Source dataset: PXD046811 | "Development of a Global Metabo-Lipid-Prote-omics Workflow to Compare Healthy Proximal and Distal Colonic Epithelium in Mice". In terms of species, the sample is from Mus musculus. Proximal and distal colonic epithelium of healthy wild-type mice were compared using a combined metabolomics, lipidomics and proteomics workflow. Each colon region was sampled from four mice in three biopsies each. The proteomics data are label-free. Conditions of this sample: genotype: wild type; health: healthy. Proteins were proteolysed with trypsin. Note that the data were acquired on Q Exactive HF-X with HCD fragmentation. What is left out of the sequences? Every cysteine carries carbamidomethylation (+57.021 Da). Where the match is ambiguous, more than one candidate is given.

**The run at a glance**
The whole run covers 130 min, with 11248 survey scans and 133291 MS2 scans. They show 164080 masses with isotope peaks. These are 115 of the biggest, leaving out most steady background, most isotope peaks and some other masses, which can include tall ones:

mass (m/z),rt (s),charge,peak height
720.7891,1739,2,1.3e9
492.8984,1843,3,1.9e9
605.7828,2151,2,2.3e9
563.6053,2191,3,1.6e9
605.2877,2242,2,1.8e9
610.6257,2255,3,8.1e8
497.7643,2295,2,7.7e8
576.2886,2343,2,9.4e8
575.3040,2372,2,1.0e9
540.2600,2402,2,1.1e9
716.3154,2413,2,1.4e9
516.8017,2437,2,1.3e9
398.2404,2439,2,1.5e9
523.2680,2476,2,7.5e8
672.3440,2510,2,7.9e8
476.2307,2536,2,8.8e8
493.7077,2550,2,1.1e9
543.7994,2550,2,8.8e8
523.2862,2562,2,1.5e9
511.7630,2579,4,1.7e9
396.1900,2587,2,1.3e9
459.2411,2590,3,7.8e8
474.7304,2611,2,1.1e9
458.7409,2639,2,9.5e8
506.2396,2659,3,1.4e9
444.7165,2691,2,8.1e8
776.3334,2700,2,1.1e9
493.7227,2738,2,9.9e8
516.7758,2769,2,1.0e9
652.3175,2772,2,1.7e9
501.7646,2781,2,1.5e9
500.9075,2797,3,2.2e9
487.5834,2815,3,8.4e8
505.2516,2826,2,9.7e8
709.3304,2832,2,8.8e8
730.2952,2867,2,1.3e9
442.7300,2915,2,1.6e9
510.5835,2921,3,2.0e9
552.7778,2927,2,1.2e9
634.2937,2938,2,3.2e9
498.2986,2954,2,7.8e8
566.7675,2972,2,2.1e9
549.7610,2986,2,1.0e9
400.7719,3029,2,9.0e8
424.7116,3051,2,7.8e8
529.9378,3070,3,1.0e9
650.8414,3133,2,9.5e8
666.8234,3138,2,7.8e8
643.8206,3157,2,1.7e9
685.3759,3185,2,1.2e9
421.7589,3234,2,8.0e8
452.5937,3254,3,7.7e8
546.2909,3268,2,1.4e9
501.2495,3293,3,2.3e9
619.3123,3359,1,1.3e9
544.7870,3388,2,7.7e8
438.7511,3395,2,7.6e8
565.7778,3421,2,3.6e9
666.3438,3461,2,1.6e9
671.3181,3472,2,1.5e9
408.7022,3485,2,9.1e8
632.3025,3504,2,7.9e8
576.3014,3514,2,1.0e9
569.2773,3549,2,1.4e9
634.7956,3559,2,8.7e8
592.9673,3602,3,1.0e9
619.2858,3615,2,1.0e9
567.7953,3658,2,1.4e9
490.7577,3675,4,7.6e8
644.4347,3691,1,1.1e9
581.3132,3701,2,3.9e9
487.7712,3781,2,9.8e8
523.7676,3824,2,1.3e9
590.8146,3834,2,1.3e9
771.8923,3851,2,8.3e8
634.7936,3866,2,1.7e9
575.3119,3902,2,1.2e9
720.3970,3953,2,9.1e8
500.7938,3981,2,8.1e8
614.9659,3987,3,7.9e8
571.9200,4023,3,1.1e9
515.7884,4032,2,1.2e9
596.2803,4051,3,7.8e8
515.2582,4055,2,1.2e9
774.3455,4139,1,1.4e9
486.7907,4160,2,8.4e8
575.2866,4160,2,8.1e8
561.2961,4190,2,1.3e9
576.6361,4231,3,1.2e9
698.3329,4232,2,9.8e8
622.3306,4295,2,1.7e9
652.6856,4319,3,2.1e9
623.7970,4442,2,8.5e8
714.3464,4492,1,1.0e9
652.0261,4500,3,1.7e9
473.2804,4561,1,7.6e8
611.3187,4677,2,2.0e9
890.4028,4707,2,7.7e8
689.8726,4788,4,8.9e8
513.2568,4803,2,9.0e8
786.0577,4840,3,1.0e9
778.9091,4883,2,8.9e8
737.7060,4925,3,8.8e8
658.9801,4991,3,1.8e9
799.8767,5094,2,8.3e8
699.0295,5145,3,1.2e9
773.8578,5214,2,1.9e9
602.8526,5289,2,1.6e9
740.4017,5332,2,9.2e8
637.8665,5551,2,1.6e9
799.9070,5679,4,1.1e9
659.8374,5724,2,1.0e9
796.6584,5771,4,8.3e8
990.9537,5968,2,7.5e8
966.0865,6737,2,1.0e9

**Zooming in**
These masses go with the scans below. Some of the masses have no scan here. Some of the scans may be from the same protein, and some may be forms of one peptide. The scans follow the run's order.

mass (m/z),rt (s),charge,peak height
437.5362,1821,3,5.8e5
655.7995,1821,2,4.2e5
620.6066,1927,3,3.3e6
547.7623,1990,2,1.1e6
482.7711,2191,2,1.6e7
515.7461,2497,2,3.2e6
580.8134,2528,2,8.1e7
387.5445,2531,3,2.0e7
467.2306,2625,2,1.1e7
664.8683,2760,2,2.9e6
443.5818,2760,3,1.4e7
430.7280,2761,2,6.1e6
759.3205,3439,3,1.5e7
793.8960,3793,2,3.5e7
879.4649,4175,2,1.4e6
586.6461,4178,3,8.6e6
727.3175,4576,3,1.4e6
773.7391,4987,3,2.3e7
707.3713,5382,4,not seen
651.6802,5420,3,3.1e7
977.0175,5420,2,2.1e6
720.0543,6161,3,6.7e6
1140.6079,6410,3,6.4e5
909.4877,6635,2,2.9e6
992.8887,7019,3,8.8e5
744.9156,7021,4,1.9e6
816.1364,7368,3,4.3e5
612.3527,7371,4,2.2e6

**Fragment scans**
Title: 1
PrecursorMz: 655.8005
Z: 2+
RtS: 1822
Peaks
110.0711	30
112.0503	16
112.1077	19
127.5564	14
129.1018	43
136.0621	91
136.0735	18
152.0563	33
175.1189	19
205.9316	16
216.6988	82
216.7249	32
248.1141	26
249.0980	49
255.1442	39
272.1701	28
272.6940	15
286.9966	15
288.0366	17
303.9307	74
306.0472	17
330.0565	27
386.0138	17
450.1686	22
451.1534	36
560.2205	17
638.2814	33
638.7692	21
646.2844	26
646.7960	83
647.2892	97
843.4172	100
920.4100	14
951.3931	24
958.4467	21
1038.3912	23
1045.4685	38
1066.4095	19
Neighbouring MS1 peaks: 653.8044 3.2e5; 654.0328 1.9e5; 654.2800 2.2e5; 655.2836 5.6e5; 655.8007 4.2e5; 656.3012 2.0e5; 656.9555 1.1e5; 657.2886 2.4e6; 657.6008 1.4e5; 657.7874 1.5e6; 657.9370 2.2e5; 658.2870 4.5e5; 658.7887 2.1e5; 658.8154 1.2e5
Peak annotations: 175.12 is y(1) +R, 272.17 is y(2) +P, 843.42 is y(7), 958.45 is y(8) +D, 1045.47 is y(9) +S, 255.14 is y(2)-NH3, 248.11 is b(2)-H2O, 249.10 is b(2)-NH3, 450.17 is b(4)-H2O, 451.15 is b(4)-NH3, 560.22 is b(10)-NH3²⁺, 646.80 is precursor-H2O²⁺, 647.29 is precursor-NH3²⁺, 110.07 is imm H
First choice: QHSDPCSLNPR
Est. probability: 99%

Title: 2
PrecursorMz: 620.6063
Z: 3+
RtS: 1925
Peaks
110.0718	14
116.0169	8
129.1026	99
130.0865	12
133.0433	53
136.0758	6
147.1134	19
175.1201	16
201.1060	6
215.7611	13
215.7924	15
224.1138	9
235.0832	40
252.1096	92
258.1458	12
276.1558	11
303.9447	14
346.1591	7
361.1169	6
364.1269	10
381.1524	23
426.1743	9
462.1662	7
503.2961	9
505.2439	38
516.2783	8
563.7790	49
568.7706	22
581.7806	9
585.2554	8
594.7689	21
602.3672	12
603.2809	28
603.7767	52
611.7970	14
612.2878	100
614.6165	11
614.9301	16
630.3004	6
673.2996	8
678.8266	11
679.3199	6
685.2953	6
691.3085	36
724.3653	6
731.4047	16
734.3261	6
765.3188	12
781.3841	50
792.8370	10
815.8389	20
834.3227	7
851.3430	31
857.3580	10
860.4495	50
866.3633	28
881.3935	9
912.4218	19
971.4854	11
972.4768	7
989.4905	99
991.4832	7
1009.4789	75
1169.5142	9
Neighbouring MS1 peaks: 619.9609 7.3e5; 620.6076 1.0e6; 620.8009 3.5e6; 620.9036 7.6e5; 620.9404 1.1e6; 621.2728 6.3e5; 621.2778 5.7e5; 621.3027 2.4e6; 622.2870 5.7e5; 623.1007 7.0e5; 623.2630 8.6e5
Peak annotations: 147.11 is y(1) +K, 276.16 is y(2) +E, 724.37 is y(5) +YRE, 781.38 is y(6) +G, 912.42 is y(7) +M, 1009.48 is y(8) +P, 505.24 is y(8)²⁺, 1169.51 is y(9) +C, 585.26 is y(9)²⁺, 685.30 is y(11)²⁺ +EA, 765.32 is y(12)²⁺ +C, 815.84 is y(13)²⁺ +T, 866.36 is y(14)²⁺ +T, 691.31 is b(6), 346.16 is b(6)²⁺, 851.34 is b(7) +C, 426.17 is b(7)²⁺, 792.84 is b(13)²⁺, 857.36 is b(14)²⁺ +E, 129.10 is y(1)-H2O, 130.09 is y(1)-NH3, 258.15 is y(2)-H2O, 673.30 is b(6)-H2O, 834.32 is b(7)-NH3, 614.93 is precursor-NH3³⁺, 361.12 is internal CEA, 462.17 is internal TCEA, 734.33 is internal PMGYRE, 133.04 is imm C(cam), 136.08 is imm Y
First choice: KTTCEACPMGYREEK
Est. probability: 99%
Likely co-fragmented peptide: NHEEEVNTLR (2+), giving 175.12 is y(1), 252.11 is b(2), 381.15 is b(3), 503.30 is y(4), 602.37 is y(5), 731.40 is y(6), 860.45 is y(7), 989.49 is y(8)

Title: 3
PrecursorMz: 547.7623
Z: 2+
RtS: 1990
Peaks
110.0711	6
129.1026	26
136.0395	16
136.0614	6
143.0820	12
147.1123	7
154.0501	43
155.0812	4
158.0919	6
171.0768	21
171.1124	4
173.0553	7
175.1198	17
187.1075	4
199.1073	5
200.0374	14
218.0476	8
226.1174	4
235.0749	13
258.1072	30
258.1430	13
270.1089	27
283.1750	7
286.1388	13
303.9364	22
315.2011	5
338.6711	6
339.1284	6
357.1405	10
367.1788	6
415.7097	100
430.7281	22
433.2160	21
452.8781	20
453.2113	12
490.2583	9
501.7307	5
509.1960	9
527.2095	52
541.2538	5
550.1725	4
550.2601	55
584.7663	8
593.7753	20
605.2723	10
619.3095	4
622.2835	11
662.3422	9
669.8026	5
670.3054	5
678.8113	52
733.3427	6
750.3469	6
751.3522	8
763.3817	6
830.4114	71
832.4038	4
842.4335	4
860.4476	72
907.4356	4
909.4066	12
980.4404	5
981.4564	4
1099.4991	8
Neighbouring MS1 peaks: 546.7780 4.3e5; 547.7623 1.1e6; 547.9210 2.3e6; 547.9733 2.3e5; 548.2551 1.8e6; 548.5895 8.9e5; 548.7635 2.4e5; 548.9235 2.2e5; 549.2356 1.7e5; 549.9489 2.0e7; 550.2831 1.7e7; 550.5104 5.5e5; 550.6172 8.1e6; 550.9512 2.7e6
Peak annotations: 175.12 is y(1) +R, 662.34 is y(6), 763.38 is y(7) +T, 860.45 is y(8) +P, 430.73 is y(8)²⁺, 235.07 is b(2) +SM[Oxidation], 158.09 is y(1)-NH3, 842.43 is y(8)-H2O, 171.08 is b(2)-CH4SO
First choice: SM[Oxidation]PTSTALDR
Est. probability: 90%

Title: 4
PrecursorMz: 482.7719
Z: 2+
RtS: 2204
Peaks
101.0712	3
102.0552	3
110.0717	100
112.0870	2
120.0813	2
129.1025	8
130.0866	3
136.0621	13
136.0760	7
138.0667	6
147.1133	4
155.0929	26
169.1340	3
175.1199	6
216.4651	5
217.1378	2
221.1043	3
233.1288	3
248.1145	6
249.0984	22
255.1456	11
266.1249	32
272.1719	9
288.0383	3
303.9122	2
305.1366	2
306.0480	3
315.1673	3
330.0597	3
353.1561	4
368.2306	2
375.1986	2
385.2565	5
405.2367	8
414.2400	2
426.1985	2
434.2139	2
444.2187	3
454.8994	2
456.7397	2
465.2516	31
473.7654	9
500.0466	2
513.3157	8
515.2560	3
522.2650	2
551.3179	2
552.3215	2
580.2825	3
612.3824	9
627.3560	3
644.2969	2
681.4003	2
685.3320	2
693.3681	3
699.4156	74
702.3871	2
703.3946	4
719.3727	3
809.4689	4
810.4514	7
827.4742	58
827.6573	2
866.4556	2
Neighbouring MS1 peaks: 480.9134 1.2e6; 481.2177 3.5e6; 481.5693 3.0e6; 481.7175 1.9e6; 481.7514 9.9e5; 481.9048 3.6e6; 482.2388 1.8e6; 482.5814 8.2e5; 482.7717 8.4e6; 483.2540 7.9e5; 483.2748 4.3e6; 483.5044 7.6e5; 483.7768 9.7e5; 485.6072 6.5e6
Peak annotations: 175.12 is y(1) +R, 272.17 is y(2) +P, 385.26 is y(3) +L, 513.32 is y(4) +Q, 612.38 is y(5) +V, 699.42 is y(6) +S, 827.47 is y(7) +Q, 414.24 is y(7)²⁺, 266.12 is b(2) +HQ, 353.16 is b(3) +S, 580.28 is b(5) +VQ, 693.37 is b(6) +L, 255.15 is y(2)-NH3, 368.23 is y(3)-NH3, 681.40 is y(6)-H2O, 809.47 is y(7)-H2O, 810.45 is y(7)-NH3, 405.24 is y(7)-H2O²⁺, 248.11 is b(2)-H2O, 249.10 is b(2)-NH3, 434.21 is b(4)-H2O, 473.77 is precursor-H2O²⁺, 315.17 is internal QSV, 101.07 is imm Q, 110.07 is imm H, 112.09 is imm R-NH3
First choice: HQSVQLPR
Est. probability: 99%
Likely co-fragmented peptide: SRAEAETM[Oxidation]YQIK (3+), giving 147.11 is y(1), 444.22 is b(4), 515.26 is b(5), 551.32 is y(4), 644.30 is b(6)

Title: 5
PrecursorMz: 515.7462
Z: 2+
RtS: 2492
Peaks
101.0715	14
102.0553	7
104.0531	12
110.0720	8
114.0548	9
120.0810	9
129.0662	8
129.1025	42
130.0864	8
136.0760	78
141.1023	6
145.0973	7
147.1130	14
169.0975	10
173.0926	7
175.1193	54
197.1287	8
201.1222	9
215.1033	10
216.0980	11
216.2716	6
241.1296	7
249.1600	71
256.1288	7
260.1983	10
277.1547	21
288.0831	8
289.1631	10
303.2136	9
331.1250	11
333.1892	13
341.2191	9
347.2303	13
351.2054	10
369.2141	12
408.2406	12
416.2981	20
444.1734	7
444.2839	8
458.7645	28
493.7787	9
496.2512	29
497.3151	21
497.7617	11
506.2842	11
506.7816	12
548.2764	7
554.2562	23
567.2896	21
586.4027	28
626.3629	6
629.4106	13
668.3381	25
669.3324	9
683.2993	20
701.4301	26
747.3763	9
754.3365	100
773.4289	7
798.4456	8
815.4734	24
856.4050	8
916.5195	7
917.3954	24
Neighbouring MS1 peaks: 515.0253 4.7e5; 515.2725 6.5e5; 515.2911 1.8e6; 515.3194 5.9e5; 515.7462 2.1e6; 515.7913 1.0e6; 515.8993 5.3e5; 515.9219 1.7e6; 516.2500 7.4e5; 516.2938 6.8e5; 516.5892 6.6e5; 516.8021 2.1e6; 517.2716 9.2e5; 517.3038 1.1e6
Peak annotations: 175.12 is y(1) +R, 554.26 is y(4) +SYE, 683.30 is y(5) +E, 754.34 is y(6) +A, 917.40 is y(7) +Y, 277.15 is b(2) +LY, 249.16 is a(2), 102.06 is imm E, 136.08 is imm Y
First choice: LYAESYER
Est. probability: 99%

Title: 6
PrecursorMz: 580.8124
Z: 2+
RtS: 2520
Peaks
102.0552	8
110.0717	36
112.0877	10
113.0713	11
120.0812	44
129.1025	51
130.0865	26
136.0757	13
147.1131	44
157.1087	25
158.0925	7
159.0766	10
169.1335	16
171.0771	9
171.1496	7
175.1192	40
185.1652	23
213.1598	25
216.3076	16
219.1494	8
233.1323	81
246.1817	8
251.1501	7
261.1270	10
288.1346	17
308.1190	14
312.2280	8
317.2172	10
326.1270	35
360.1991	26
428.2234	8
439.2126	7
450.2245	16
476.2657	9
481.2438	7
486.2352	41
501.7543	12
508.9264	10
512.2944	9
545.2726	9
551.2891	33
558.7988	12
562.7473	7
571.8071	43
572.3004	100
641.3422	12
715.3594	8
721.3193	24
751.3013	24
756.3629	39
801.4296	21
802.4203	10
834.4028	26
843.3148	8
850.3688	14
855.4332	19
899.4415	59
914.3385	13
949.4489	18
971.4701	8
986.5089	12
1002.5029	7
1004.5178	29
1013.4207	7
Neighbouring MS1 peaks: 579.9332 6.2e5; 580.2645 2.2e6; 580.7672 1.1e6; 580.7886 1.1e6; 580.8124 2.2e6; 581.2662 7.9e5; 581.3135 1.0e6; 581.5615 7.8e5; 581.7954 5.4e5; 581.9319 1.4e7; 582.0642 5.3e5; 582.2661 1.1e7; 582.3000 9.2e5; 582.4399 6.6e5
Peak annotations: 175.12 is y(1) +R, 360.20 is y(3) +GQ, 1004.52 is y(9), 801.43 is b(7), 986.51 is b(9) +GQ, 157.11 is y(1)-H2O, 158.09 is y(1)-NH3, 571.81 is precursor-H2O²⁺, 572.30 is precursor-NH3²⁺, 102.06 is imm E, 112.09 is imm R-NH3, 120.08 is imm F
First choice: RPTGLFEGQR
Est. probability: 90%

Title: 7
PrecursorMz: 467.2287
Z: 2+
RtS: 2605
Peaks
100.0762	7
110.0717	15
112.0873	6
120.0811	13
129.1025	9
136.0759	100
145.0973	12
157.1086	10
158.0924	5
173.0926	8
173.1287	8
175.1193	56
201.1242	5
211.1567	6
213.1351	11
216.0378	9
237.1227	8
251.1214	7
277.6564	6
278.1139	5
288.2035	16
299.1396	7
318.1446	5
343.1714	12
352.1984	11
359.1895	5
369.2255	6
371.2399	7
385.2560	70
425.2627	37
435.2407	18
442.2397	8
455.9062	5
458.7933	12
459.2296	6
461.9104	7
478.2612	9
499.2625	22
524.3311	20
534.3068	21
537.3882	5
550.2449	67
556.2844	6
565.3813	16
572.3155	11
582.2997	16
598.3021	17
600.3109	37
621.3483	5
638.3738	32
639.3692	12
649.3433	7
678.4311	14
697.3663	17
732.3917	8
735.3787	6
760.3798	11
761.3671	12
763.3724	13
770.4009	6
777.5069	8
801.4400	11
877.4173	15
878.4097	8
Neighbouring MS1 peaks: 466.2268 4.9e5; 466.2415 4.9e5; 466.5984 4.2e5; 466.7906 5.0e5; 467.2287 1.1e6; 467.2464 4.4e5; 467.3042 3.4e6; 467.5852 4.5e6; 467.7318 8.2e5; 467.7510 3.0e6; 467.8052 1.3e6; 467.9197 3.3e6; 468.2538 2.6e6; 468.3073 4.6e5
Peak annotations: 175.12 is y(1) +R, 435.24 is y(3) +IM[Oxidation], 598.30 is y(4) +Y, 761.37 is y(5) +Y, 173.09 is b(2) +AT, 157.11 is y(1)-H2O, 158.09 is y(1)-NH3, 371.24 is y(3)-CH4SO, 534.31 is y(4)-CH4SO, 697.37 is y(5)-CH4SO, 318.14 is b(3)-H2O, 145.10 is a(2), 112.09 is imm R-NH3, 136.08 is imm Y
First choice: ATYYIM[Oxidation]R
Est. probability: 98%
Likely co-fragmented peptide: RGEVGTYNVHLR (3+), giving 288.20 is y(2), 343.17 is b(3), 425.26 is y(3), 442.24 is b(4), 499.26 is b(5), 524.33 is y(4), 600.31 is b(6), 638.37 is y(5), 763.37 is b(7), 801.44 is y(6), 877.42 is b(8)

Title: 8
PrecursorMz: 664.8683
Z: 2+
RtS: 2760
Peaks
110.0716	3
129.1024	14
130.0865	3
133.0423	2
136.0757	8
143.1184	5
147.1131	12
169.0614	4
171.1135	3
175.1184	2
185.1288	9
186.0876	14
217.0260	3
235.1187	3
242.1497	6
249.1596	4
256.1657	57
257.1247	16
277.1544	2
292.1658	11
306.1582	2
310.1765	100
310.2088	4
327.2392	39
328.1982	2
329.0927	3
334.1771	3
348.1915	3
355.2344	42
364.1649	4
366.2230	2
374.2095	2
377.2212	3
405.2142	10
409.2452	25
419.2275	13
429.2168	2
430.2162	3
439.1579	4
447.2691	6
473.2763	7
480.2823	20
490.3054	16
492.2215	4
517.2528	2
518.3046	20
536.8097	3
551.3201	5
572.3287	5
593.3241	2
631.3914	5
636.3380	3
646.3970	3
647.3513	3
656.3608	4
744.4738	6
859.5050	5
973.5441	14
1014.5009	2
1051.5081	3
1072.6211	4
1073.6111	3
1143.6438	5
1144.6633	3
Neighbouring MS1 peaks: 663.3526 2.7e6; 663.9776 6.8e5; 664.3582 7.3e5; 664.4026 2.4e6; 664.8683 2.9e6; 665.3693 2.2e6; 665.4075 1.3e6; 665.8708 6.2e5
Peak annotations: 147.11 is y(1) +K, 518.30 is y(4) +TNR, 631.39 is y(5) +I, 744.47 is y(6) +L, 859.51 is y(7) +D, 973.54 is y(8) +N, 1072.62 is y(9) +V, 536.81 is y(9)²⁺, 1143.64 is y(10) +A, 572.33 is y(10)²⁺, 186.09 is b(2) +GQ, 257.12 is b(3) +A, 129.10 is y(1)-H2O, 130.09 is y(1)-NH3, 169.06 is b(2)-NH3, 656.36 is precursor-NH3²⁺
First choice: GQAVNDLITNRK
Est. probability: 99%

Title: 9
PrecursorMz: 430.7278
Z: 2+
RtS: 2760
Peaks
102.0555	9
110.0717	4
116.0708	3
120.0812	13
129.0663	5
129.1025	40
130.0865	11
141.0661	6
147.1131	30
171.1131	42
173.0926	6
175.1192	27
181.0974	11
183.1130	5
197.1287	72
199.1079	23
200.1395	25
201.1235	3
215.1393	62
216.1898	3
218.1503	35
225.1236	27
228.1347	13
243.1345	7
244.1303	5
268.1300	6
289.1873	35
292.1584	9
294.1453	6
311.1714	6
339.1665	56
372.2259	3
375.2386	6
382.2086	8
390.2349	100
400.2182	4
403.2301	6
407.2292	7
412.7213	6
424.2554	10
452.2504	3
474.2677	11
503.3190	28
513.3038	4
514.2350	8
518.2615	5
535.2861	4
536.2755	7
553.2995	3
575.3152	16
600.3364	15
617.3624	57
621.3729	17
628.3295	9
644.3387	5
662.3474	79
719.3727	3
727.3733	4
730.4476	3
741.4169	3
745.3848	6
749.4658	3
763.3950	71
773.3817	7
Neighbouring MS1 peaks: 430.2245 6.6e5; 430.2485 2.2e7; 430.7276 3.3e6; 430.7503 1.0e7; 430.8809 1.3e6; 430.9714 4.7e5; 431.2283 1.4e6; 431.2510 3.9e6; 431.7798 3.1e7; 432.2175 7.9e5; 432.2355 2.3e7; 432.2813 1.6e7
Relative to scan 3, this peptide measures about 234.07 Da lighter. Shared peaks include scan 3's y(1), y(6) and y(7).
Peak annotations: 175.12 is y(1) +R, 403.23 is y(3) +LD, 474.27 is y(4) +A, 575.32 is y(5) +T, 662.35 is y(6) +S, 763.40 is y(7) +T, 199.11 is b(2) +PT, 644.34 is y(6)-H2O, 745.38 is y(7)-H2O, 181.10 is b(2)-H2O, 268.13 is b(3)-H2O, 553.30 is b(6)-H2O, 171.11 is a(2)
First choice: PTSTALDR
Est. probability: 99%

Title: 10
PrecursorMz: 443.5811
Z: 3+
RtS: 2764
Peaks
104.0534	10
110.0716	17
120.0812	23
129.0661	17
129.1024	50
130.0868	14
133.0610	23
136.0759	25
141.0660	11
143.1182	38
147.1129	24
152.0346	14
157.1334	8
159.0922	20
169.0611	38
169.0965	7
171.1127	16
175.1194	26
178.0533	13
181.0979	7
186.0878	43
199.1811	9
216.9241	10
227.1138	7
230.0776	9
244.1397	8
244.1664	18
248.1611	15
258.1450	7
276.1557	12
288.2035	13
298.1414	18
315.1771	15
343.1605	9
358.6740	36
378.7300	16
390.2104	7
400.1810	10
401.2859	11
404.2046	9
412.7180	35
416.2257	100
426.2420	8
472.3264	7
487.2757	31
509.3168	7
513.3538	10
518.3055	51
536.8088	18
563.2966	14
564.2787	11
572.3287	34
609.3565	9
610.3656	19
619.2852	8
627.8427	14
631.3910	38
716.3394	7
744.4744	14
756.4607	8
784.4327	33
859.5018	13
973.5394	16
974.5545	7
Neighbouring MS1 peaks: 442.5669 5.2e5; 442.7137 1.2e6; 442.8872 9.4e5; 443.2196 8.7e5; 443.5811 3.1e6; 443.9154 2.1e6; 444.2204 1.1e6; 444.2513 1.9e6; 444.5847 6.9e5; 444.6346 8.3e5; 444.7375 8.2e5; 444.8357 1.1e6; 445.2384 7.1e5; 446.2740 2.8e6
Same neutral mass as scan 8, at another charge and at about the same time. Recurring here: that scan's y(1), y(4), y(5), y(6), y(7), y(8), y(9)²⁺ and y(10)²⁺.
Peak annotations: 147.11 is y(1) +K, 518.31 is y(4) +TNR, 631.39 is y(5) +I, 744.47 is y(6) +L, 859.50 is y(7) +D, 973.54 is y(8) +N, 487.28 is y(8)²⁺, 536.81 is y(9)²⁺ +V, 572.33 is y(10)²⁺ +A, 186.09 is b(2) +GQ, 129.10 is y(1)-H2O, 130.09 is y(1)-NH3, 627.84 is y(11)-NH3²⁺, 169.06 is b(2)-NH3, 343.16 is internal NDL, 400.18 is internal AVND
First choice: GQAVNDLITNRK
Est. probability: 99%

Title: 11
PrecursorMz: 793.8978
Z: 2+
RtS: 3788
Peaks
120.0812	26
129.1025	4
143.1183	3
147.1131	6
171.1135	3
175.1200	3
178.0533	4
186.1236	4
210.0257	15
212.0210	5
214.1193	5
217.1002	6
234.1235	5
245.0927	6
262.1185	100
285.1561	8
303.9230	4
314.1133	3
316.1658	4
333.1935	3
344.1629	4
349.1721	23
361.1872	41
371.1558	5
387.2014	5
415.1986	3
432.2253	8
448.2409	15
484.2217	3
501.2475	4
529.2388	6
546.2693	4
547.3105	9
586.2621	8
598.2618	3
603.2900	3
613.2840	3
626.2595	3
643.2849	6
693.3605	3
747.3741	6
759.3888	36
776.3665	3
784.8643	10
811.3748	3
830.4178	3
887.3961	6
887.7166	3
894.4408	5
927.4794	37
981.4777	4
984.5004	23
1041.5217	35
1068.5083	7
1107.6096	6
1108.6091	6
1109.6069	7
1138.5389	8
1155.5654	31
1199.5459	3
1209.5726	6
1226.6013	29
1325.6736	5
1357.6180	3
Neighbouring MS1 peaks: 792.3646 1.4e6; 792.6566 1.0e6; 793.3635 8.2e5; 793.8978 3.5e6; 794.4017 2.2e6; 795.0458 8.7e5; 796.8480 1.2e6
Peak annotations: 147.11 is y(1) +K, 349.17 is y(3) +SD, 448.24 is y(4) +V, 547.31 is y(5) +V, 759.39 is y(7) +PD, 927.48 is y(9) +PA, 984.50 is y(10) +G, 1041.52 is y(11) +G, 1155.57 is y(12) +N, 1226.60 is y(13) +A, 262.12 is b(2) +FN, 361.19 is b(3) +V, 432.23 is b(4) +A, 546.27 is b(5) +N, 603.29 is b(6) +G, 129.10 is y(1)-H2O, 1138.54 is y(12)-NH3, 1209.57 is y(13)-NH3, 245.09 is b(2)-NH3, 344.16 is b(3)-NH3, 415.20 is b(4)-NH3, 529.24 is b(5)-NH3, 586.26 is b(6)-NH3, 643.28 is b(7)-NH3, 811.37 is b(9)-NH3, 234.12 is a(2), 333.19 is a(3), 143.12 is internal VA-CO, 171.11 is internal VA, 186.12 is internal NV-CO, 214.12 is internal NV, 285.16 is internal NVA, 613.28 is internal PDVVSD, 120.08 is imm F
First choice: FNVANGGPAPDVVSDK
Est. probability: 99%

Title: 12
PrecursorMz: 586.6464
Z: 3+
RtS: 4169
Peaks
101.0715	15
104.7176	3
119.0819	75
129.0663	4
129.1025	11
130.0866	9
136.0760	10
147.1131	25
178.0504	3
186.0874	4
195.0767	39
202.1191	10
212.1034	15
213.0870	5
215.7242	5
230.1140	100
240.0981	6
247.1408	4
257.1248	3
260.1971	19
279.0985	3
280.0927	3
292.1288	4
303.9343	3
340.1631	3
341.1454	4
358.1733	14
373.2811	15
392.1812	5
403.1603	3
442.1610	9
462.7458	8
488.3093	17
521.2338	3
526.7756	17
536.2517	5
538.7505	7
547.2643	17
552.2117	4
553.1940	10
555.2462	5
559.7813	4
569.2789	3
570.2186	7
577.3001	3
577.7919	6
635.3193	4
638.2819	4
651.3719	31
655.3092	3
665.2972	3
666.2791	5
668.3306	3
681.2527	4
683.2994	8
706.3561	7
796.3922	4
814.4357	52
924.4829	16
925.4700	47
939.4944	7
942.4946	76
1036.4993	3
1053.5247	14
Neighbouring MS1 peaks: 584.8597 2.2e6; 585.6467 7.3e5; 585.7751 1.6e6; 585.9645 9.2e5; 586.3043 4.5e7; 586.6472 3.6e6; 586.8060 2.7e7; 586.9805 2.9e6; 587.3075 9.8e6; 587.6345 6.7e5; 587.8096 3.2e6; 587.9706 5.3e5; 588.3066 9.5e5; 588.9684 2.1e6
Peak annotations: 147.11 is y(1) +K, 536.25 is y(5), 635.32 is y(6) +V, 706.36 is y(7) +A, 939.49 is b(8), 129.10 is y(1)-H2O, 130.09 is y(1)-NH3, 101.07 is imm Q
First choice: DVRPITEQIAVTAGCK
Est. probability: 90%
Likely co-fragmented peptide: TQQYYDILK (2+), giving 230.11 is b(2), 260.20 is y(2), 358.17 is b(3), 373.28 is y(3), 488.31 is y(4), 521.23 is b(4), 651.37 is y(5), 814.44 is y(6), 942.49 is y(7)

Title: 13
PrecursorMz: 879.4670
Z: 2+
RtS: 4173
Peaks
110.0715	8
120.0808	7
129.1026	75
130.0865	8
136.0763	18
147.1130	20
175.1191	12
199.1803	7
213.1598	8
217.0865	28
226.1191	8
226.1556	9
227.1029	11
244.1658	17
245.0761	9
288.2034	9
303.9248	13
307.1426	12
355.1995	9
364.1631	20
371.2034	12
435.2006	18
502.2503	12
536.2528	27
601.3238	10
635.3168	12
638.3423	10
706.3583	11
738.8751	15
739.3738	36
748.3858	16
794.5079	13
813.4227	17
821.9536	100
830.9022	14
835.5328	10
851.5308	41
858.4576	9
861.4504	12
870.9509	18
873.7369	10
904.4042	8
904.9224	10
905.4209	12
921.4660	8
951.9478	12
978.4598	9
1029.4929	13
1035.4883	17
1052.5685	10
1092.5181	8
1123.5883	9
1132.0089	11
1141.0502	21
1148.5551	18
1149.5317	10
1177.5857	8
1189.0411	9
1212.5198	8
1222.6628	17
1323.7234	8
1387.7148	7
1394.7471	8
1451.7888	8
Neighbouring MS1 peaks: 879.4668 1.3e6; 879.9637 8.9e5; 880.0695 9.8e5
The same neutral mass as scan 12, at another charge and at about the same time. The peaks in common include that scan's y(1), y(5), y(6) and y(7).
Peak annotations: 147.11 is y(1) +K, 307.14 is y(2) +C, 364.16 is y(3) +G, 435.20 is y(4) +A, 536.25 is y(5) +T, 635.32 is y(6) +V, 706.36 is y(7) +A, 1177.59 is y(11), 1387.71 is y(13) +PI, 821.95 is y(15)²⁺ +VR, 371.20 is b(3) +DVR, 1052.57 is b(9), 1123.59 is b(10) +A, 1222.66 is b(11) +V, 1323.72 is b(12) +T, 1394.75 is b(13) +A, 1451.79 is b(14) +G, 129.10 is y(1)-H2O, 130.09 is y(1)-NH3, 813.42 is y(15)-NH3²⁺, 921.47 is b(8)-H2O, 870.95 is precursor-NH3²⁺
First choice: DVRPITEQIAVTAGCK
Est. probability: 99%

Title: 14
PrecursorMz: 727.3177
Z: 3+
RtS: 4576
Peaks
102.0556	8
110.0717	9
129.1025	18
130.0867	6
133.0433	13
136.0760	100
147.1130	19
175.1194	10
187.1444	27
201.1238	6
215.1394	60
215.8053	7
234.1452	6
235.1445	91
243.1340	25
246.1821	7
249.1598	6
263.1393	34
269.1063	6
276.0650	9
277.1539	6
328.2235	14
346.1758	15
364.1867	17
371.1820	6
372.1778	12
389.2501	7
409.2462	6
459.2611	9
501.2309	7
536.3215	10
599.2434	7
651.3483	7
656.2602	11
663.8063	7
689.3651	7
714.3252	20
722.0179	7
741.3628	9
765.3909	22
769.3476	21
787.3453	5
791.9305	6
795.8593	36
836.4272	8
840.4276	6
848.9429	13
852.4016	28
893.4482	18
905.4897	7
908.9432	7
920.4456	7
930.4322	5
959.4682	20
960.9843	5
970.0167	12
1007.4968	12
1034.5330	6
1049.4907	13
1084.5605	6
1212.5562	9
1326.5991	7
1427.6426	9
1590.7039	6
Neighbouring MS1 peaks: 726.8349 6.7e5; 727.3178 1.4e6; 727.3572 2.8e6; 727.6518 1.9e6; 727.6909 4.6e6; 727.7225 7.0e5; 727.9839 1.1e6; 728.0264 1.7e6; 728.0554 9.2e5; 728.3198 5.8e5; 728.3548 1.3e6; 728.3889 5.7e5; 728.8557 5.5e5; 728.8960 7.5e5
Peak annotations: 175.12 is y(1) +R, 389.25 is y(3) +TL, 536.32 is y(4) +F, 651.35 is y(5) +D, 765.39 is y(6) +N, 836.43 is y(7) +A, 893.45 is y(8) +G, 1007.50 is y(9) +N, 269.11 is b(2) +MH, 599.24 is b(5) +GLC, 656.26 is b(6) +G, 769.35 is b(7) +I, 102.06 is imm E, 110.07 is imm H, 133.04 is imm C(cam)
First choice: MHGLCGICDENGANDFTLR
Est. probability: 99%

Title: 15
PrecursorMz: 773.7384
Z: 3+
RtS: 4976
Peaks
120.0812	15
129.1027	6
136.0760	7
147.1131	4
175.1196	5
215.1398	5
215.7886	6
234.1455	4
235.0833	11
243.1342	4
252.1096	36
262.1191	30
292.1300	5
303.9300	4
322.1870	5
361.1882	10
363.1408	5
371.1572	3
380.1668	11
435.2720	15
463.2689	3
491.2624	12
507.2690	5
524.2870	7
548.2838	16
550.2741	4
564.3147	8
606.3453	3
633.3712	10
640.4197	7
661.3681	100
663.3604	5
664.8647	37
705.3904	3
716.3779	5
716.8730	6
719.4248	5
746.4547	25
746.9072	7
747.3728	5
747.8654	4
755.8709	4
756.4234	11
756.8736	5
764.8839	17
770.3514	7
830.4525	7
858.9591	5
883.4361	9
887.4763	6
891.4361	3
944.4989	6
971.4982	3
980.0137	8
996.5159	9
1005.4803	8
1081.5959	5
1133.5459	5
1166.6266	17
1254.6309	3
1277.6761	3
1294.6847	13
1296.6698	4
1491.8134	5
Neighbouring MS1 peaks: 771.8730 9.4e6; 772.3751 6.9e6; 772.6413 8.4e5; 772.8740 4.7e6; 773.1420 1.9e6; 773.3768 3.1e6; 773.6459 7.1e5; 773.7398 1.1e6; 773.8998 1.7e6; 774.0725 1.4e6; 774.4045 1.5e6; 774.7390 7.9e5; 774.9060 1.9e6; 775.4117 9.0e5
Compared with scan 11, this peptide measures about 732.41 Da heavier. Recurring here: that scan's b(2), b(3) and y(1). Shifted by that mass: that scan's y(3) to 1081.60 (y(9) here), y(7) to 1491.81 (y(13) here).
Peak annotations: 147.11 is y(1) +K, 234.15 is y(2) +S, 1081.60 is y(9), 1491.81 is y(13), 830.45 is y(15)²⁺ +PA, 858.96 is y(16)²⁺ +G, 887.48 is y(17)²⁺ +G, 944.50 is y(18)²⁺ +N, 980.01 is y(19)²⁺ +A, 262.12 is b(2) +FN, 361.19 is b(3) +V, 129.10 is y(1)-H2O, 971.50 is y(19)-NH3²⁺, 120.08 is imm F, 136.08 is imm Y
First choice: FNVANGGPAPDVVSDKIYQISK
Est. probability: 90%

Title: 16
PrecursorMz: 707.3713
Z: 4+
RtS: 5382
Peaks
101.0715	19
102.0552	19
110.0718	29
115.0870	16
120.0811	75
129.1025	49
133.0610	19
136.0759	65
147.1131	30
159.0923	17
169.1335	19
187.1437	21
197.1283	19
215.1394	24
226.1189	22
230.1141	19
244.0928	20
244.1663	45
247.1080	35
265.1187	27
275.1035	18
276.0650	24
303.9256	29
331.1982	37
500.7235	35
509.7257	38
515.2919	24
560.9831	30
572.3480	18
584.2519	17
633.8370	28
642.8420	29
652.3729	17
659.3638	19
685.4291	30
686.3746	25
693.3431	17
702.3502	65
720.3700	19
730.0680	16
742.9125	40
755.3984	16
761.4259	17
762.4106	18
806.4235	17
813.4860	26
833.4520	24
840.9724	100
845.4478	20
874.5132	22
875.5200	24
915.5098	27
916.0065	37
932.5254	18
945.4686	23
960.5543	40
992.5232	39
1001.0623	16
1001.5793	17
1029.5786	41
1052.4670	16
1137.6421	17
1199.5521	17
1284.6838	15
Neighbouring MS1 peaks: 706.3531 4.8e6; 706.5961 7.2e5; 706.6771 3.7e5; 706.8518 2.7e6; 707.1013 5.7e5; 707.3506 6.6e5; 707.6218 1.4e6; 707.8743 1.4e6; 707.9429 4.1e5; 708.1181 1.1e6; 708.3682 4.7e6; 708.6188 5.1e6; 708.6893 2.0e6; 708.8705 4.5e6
Peak annotations: 147.11 is y(1) +K, 244.17 is y(2) +P, 331.20 is y(3) +S, 572.35 is y(5) +QL, 685.43 is y(6) +L, 813.49 is y(7) +Q, 960.55 is y(8) +F, 693.34 is b(6), 1284.68 is b(11), 642.84 is b(11)²⁺, 755.40 is b(13)²⁺ +PQ, 129.10 is y(1)-H2O, 945.47 is y(16)-H2O²⁺, 633.84 is b(11)-H2O²⁺, 101.07 is imm Q, 102.06 is imm E, 110.07 is imm H, 120.08 is imm F, 136.08 is imm Y
First choice: FTHLGHILTYTPQNNEFQLQLSPK
Est. probability: 90%

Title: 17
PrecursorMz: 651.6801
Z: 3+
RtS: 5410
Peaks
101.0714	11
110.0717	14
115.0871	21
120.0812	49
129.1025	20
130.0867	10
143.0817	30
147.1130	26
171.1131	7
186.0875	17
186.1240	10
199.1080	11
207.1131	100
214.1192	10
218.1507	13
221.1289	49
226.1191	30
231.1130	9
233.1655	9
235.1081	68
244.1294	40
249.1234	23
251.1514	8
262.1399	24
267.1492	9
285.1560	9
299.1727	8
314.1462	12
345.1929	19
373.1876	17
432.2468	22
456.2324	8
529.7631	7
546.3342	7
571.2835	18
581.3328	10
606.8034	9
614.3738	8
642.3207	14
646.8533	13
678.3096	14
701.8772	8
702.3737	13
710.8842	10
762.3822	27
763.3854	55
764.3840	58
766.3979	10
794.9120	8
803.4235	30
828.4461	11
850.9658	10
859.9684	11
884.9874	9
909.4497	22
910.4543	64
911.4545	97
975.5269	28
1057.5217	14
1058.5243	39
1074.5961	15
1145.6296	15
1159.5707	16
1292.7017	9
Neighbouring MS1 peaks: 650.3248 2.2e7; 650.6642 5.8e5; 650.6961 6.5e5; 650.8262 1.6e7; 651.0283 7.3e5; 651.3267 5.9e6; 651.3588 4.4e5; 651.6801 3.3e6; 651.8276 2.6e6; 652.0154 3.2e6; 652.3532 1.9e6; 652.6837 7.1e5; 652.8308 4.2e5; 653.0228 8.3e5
Peak annotations: 147.11 is y(1) +K, 218.15 is y(2) +A, 581.33 is y(5) +YSI, 975.53 is y(9), 1074.60 is y(10) +V, 1145.63 is y(11) +A, 1292.70 is y(12) +F, 646.85 is y(12)²⁺, 710.88 is y(13)²⁺ +Q, 803.42 is y(15)²⁺ +GQ, 859.97 is y(16)²⁺ +I, 235.11 is b(2) +SF, 129.10 is y(1)-H2O, 130.09 is y(1)-NH3, 701.88 is y(13)-H2O²⁺, 702.37 is y(13)-NH3²⁺, 766.40 is y(14)-NH3²⁺, 794.91 is y(15)-NH3²⁺, 850.97 is y(16)-H2O²⁺, 207.11 is a(2), 226.12 is internal VGS-H2O, 244.13 is internal VGS, 299.17 is internal IGQ, 314.15 is internal GQQ, 101.07 is imm Q, 110.07 is imm H, 120.08 is imm F
First choice: SFIGQQFAVGSHIYSIAK
Est. probability: 99%

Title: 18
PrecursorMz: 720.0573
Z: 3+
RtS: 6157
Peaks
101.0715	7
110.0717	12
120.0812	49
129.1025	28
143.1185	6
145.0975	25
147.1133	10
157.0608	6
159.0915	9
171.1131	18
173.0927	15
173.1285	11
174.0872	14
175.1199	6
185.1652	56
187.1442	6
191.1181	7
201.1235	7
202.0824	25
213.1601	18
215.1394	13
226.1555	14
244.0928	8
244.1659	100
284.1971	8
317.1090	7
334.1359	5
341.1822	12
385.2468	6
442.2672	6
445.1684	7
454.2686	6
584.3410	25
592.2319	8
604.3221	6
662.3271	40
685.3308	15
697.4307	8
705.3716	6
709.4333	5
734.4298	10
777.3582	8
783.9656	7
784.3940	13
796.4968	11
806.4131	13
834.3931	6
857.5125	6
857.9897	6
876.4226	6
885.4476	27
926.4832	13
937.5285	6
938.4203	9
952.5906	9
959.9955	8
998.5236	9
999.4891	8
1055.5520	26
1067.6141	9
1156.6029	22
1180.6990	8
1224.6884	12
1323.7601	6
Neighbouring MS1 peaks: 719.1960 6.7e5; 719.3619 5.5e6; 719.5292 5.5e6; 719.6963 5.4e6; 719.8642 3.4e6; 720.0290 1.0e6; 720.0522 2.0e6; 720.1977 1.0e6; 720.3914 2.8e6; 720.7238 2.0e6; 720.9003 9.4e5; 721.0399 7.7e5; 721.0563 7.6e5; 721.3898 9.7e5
Peak annotations: 147.11 is y(1) +K, 244.17 is y(2) +P, 584.34 is y(5) +PKD, 697.43 is y(6) +L, 796.50 is y(7) +V, 952.59 is y(9) +GV, 1067.61 is y(10) +D, 1180.70 is y(11) +L, 734.43 is y(14)²⁺ +TSV, 783.97 is y(15)²⁺ +V, 202.08 is b(2) +NS, 317.11 is b(3) +D, 445.17 is b(4) +Q, 592.23 is b(5) +F, 129.10 is y(1)-H2O, 226.16 is y(2)-H2O, 341.18 is y(3)-H2O, 174.09 is a(2), 454.27 is internal LPKD, 101.07 is imm Q, 120.08 is imm F
First choice: NSDQFVTSVLDGVVLPKDPK
Est. probability: 90%
Likely co-fragmented peptide: VALTGLTVAEYFR (2+), giving 171.11 is b(2), 175.12 is y(1), 284.20 is b(3), 385.25 is b(4), 442.27 is b(5), 685.33 is y(5), 885.45 is y(7), 1055.55 is y(9), 1156.60 is y(10)

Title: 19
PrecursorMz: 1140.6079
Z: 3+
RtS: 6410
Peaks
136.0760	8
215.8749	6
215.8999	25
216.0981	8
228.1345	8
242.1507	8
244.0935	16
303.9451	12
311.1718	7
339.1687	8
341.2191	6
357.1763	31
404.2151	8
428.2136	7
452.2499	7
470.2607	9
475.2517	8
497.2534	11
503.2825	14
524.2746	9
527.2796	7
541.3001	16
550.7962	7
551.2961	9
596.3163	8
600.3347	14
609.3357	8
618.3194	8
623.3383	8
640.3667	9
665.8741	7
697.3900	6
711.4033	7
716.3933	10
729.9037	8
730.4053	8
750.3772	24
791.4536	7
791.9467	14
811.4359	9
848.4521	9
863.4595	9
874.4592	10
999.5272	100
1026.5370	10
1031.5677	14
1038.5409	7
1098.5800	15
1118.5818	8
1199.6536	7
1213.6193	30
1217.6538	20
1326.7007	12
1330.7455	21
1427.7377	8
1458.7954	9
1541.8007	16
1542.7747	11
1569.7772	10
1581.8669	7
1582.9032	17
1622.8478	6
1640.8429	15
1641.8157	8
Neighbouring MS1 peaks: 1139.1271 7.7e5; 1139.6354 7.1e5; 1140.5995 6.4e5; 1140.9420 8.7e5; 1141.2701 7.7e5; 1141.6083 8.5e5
Peak annotations: 404.22 is y(3) +QEK, 503.28 is y(4) +V, 716.39 is y(6) +NV, 999.53 is y(8) +PW, 1098.58 is y(9) +V, 1213.62 is y(10) +D, 1326.70 is y(11) +I, 1427.74 is y(12) +T, 1541.80 is y(13) +N, 1031.57 is b(10), 1118.58 is b(11) +S, 1217.65 is b(12) +V, 609.34 is b(12)²⁺, 1330.75 is b(13) +I, 665.87 is b(13)²⁺, 1458.80 is b(14) +Q, 729.90 is b(14)²⁺, 811.44 is b(15)²⁺ +Y, 339.17 is b(4)-NH3, 550.80 is b(11)-H2O²⁺, 551.30 is b(11)-NH3²⁺, 1199.65 is b(12)-H2O, 600.33 is b(12)-H2O²⁺, 874.46 is b(17)-H2O²⁺, 1038.54 is b(20)-H2O²⁺, 216.10 is internal NT, 228.13 is internal NI, 242.15 is internal IQ, 341.22 is internal VIQ, 357.18 is internal VQE, 497.25 is internal VPWN, 596.32 is internal PWNVV, 136.08 is imm Y, 730.41 is b(14)²⁺ 13C
First choice: ANIGPHLTQVSVIQYGSINTIDVPWNVVQEK
Est. probability: 99%

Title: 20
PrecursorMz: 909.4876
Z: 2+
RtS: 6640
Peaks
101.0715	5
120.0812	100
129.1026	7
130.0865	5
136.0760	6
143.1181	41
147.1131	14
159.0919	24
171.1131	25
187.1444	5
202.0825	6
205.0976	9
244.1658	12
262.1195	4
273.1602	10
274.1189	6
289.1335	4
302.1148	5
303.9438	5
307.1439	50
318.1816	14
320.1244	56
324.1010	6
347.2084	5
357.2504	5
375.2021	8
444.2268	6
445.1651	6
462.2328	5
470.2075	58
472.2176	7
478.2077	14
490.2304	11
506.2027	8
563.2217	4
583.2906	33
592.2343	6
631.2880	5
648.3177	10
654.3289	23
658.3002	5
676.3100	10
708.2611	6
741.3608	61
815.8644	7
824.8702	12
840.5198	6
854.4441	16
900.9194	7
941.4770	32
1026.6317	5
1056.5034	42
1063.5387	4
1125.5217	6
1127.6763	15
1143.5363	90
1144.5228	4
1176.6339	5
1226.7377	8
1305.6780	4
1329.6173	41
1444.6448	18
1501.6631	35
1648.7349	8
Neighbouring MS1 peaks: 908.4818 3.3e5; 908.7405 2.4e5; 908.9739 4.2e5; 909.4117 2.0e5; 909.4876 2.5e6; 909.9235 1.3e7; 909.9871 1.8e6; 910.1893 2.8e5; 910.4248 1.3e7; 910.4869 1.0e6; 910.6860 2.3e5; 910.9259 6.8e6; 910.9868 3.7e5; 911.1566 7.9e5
Compared with scan 18, this peptide measures about 340.19 Da lighter. Recurring here: scan 18's b(2), b(4), b(5), y(1) and y(2). Shifted by that mass: scan 18's y(6) to 357.25 (y(3) here), y(11) to 840.52 (y(8) here).
Peak annotations: 147.11 is y(1) +K, 244.17 is y(2) +P, 357.25 is y(3) +L, 840.52 is y(8), 1127.68 is y(11) +TSV, 1226.74 is y(12) +V, 202.08 is b(2) +NS, 445.17 is b(4) +DQ, 592.23 is b(5) +F, 129.10 is y(1)-H2O, 130.09 is y(1)-NH3, 101.07 is imm Q, 120.08 is imm F
First choice: NSDQFVTSVLDGVVLPK
Est. probability: 99%
Likely co-fragmented peptide: GIFGDWSDSISALYCK (2+), giving 171.11 is b(2), 307.14 is y(2), 318.18 is b(3), 375.20 is b(4), 470.21 is y(3), 490.23 is b(5), 583.29 is y(4), 654.33 is y(5), 676.31 is b(6), 741.36 is y(6), 854.44 is y(7), 941.48 is y(8), 1056.50 is y(9), 1143.54 is y(10), 1329.62 is y(11), 1444.64 is y(12), 1501.66 is y(13), 1648.73 is y(14)

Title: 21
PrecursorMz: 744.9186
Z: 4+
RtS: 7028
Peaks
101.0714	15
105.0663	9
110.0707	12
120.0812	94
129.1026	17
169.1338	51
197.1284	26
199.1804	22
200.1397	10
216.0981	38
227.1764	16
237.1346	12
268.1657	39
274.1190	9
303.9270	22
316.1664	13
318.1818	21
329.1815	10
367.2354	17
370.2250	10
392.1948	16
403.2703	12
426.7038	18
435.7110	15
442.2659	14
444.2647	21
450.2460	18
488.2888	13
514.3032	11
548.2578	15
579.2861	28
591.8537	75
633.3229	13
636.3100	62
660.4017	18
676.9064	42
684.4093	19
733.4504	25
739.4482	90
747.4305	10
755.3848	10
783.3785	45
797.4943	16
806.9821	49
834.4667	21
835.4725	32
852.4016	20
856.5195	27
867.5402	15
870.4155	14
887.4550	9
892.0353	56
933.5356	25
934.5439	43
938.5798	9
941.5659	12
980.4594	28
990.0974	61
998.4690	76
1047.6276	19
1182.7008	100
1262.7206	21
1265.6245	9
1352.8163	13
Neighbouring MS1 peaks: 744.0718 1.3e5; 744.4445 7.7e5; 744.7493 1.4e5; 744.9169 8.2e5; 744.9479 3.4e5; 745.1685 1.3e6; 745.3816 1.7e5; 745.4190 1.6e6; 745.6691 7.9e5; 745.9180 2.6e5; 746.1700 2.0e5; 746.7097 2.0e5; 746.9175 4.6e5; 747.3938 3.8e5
Peak annotations: 739.45 is y(7), 370.23 is y(7)²⁺, 867.54 is y(8) +K, 938.58 is y(9) +A, 1182.70 is y(11) +PF, 591.85 is y(11)²⁺, 1352.82 is y(13) +GI, 676.91 is y(13)²⁺, 733.45 is y(14)²⁺ +L, 806.98 is y(15)²⁺ +F, 856.52 is y(16)²⁺ +V, 892.04 is y(17)²⁺ +A, 941.57 is y(18)²⁺ +V, 990.10 is y(19)²⁺ +P, 660.40 is y(19)³⁺, 237.13 is b(2) +HV, 450.25 is b(4) +NV, 579.29 is b(5) +E, 636.31 is b(6) +G, 783.38 is b(7) +F, 392.19 is b(7)²⁺, 870.42 is b(8) +S, 435.71 is b(8)²⁺, 998.47 is b(9) +Q, 548.26 is b(10)²⁺ +P, 1265.62 is b(12) +VA, 633.32 is b(12)²⁺, 852.40 is b(8)-H2O, 426.70 is b(8)-H2O²⁺, 980.46 is b(9)-H2O, 755.38 is a(7), 169.13 is internal PV-CO, 197.13 is internal PV, 200.14 is internal AK, 216.10 is internal SQ, 268.17 is internal PVA, 316.17 is internal PFA, 318.18 is internal AVF, 367.24 is internal PVAV, 514.30 is internal PVAVF, 101.07 is imm Q, 110.07 is imm H, 120.08 is imm F
First choice: HVNVEGFSQPVAVFLGIPFAKPPLGSLR
Est. probability: 99%

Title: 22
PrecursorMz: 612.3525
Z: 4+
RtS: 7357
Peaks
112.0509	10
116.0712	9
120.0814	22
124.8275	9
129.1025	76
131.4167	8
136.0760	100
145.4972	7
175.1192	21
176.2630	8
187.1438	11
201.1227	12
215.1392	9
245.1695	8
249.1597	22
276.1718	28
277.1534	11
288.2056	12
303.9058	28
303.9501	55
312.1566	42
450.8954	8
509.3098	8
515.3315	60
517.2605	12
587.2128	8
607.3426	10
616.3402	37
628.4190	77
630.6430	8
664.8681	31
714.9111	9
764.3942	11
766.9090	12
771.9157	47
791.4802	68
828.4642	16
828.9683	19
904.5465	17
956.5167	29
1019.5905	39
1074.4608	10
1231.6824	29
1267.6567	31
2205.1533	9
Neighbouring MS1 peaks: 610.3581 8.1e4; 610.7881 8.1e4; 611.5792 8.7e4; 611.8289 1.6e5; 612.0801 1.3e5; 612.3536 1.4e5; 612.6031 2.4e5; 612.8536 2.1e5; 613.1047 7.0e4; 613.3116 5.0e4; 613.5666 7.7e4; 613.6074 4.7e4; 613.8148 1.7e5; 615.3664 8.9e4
Peak annotations: 175.12 is y(1) +R, 288.21 is y(2) +L, 515.33 is y(4) +NL, 628.42 is y(5) +L, 791.48 is y(6) +Y, 904.55 is y(7) +I, 1019.59 is y(8) +D, 276.17 is b(2) +FK, 1231.68 is b(10), 616.34 is b(10)²⁺, 664.87 is b(11)²⁺ +P, 771.92 is b(13)²⁺ +VD, 828.46 is b(14)²⁺ +I, 607.34 is b(10)-H2O²⁺, 249.16 is internal IY-CO, 277.15 is internal IY, 312.16 is internal VDP, 120.08 is imm F, 136.08 is imm Y, 828.97 is b(14)²⁺ 13C
First choice: FKPFRVEIVDPVDIYLNLLR
Est. probability: 99%

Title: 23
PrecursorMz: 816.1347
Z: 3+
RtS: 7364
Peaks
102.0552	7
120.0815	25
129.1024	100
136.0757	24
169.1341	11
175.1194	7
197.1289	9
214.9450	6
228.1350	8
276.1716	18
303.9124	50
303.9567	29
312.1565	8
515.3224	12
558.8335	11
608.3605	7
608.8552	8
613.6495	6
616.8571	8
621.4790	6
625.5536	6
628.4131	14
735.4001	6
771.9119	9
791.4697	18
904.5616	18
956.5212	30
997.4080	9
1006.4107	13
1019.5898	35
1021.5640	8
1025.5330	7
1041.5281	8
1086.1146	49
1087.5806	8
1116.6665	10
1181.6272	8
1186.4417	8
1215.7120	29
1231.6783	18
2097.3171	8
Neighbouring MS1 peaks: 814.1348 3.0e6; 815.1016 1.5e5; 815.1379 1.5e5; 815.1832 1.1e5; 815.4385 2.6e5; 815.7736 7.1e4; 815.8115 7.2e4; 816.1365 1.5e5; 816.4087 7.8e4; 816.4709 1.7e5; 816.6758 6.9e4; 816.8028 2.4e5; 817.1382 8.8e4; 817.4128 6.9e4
The same neutral mass as scan 22, in a different charge state and at about the same time. Shared peaks include that scan's b(10), b(13)²⁺, y(1), y(4), y(5), y(6), y(7) and y(8).
Peak annotations: 175.12 is y(1) +R, 515.32 is y(4) +NLL, 628.41 is y(5) +L, 791.47 is y(6) +Y, 904.56 is y(7) +I, 1019.59 is y(8) +D, 1215.71 is y(10) +PV, 608.36 is y(10)²⁺, 1086.11 is y(18)²⁺, 276.17 is b(2) +FK, 1116.67 is b(9), 558.83 is b(9)²⁺, 1231.68 is b(10) +D, 771.91 is b(13)²⁺ +PVD, 169.13 is internal PV-CO, 197.13 is internal PV, 228.14 is internal LN, 312.16 is internal VDP, 102.06 is imm E, 120.08 is imm F, 136.08 is imm Y
First choice: FKPFRVEIVDPVDIYLNLLR
Est. probability: 90%

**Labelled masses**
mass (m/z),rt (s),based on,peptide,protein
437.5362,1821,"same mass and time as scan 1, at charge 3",QHSDPCSLNPR,Vwf
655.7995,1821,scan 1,QHSDPCSLNPR,Vwf
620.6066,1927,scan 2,KTTCEACPMGYREEK,Vwf
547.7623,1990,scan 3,SM[Oxidation]PTSTALDR,Pgm5
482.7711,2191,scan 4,HQSVQLPR,Ptbp1
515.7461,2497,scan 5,LYAESYER,Pgm5
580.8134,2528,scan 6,RPTGLFEGQR,Pgm5
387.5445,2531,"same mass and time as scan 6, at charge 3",RPTGLFEGQR,Pgm5
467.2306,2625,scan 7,ATYYIM[Oxidation]R,Pgm5
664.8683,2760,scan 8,GQAVNDLITNRK,Ces1f
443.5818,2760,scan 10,GQAVNDLITNRK,Ces1f
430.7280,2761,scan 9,PTSTALDR,Pgm5
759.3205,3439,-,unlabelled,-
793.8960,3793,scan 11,FNVANGGPAPDVVSDK,Pgm5
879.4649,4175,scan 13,DVRPITEQIAVTAGCK,Ces1f
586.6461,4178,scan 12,DVRPITEQIAVTAGCK,Ces1f
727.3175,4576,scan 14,MHGLCGICDENGANDFTLR,Vwf
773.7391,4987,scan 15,FNVANGGPAPDVVSDKIYQISK,Pgm5
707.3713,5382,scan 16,FTHLGHILTYTPQNNEFQLQLSPK,Vwf
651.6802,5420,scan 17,SFIGQQFAVGSHIYSIAK,Pgm5
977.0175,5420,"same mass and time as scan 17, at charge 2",SFIGQQFAVGSHIYSIAK,Pgm5
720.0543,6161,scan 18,NSDQFVTSVLDGVVLPKDPK,Ces1f
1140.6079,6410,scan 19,ANIGPHLTQVSVIQYGSINTIDVPWNVVQEK,Vwf
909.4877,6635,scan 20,NSDQFVTSVLDGVVLPK,Ces1f
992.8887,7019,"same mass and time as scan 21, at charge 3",HVNVEGFSQPVAVFLGIPFAKPPLGSLR,Ces1f
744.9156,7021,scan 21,HVNVEGFSQPVAVFLGIPFAKPPLGSLR,Ces1f
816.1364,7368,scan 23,FKPFRVEIVDPVDIYLNLLR,Pgm5
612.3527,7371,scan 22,FKPFRVEIVDPVDIYLNLLR,Pgm5

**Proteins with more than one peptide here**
- Scans 1, 2, 14, 16 and 19: 5 peptides of von Willebrand factor (Vwf, Q8CIZ8). These scans cover residues 565-575, 1721-1751, 2052-2075, 2081-2099 and 2621-2635 of its 2813 residues.
- Scans 3, 5, 6, 7, 9, 11, 15, 17, 22 and 23: 9 peptides of Phosphoglucomutase-like protein 5 (Pgm5, Q8BZF8). These scans cover residues 29-38, 136-157, 186-205, 339-348, 442-448, 458-475 and 521-528 of its 567 residues.
- Scans 8, 10, 12, 13, 18, 20 and 21: 5 peptides of Carboxylesterase 1F (Ces1f, Q91WU0). These scans cover residues 37-64, 94-105, 259-274 and 313-332 of its 561 residues.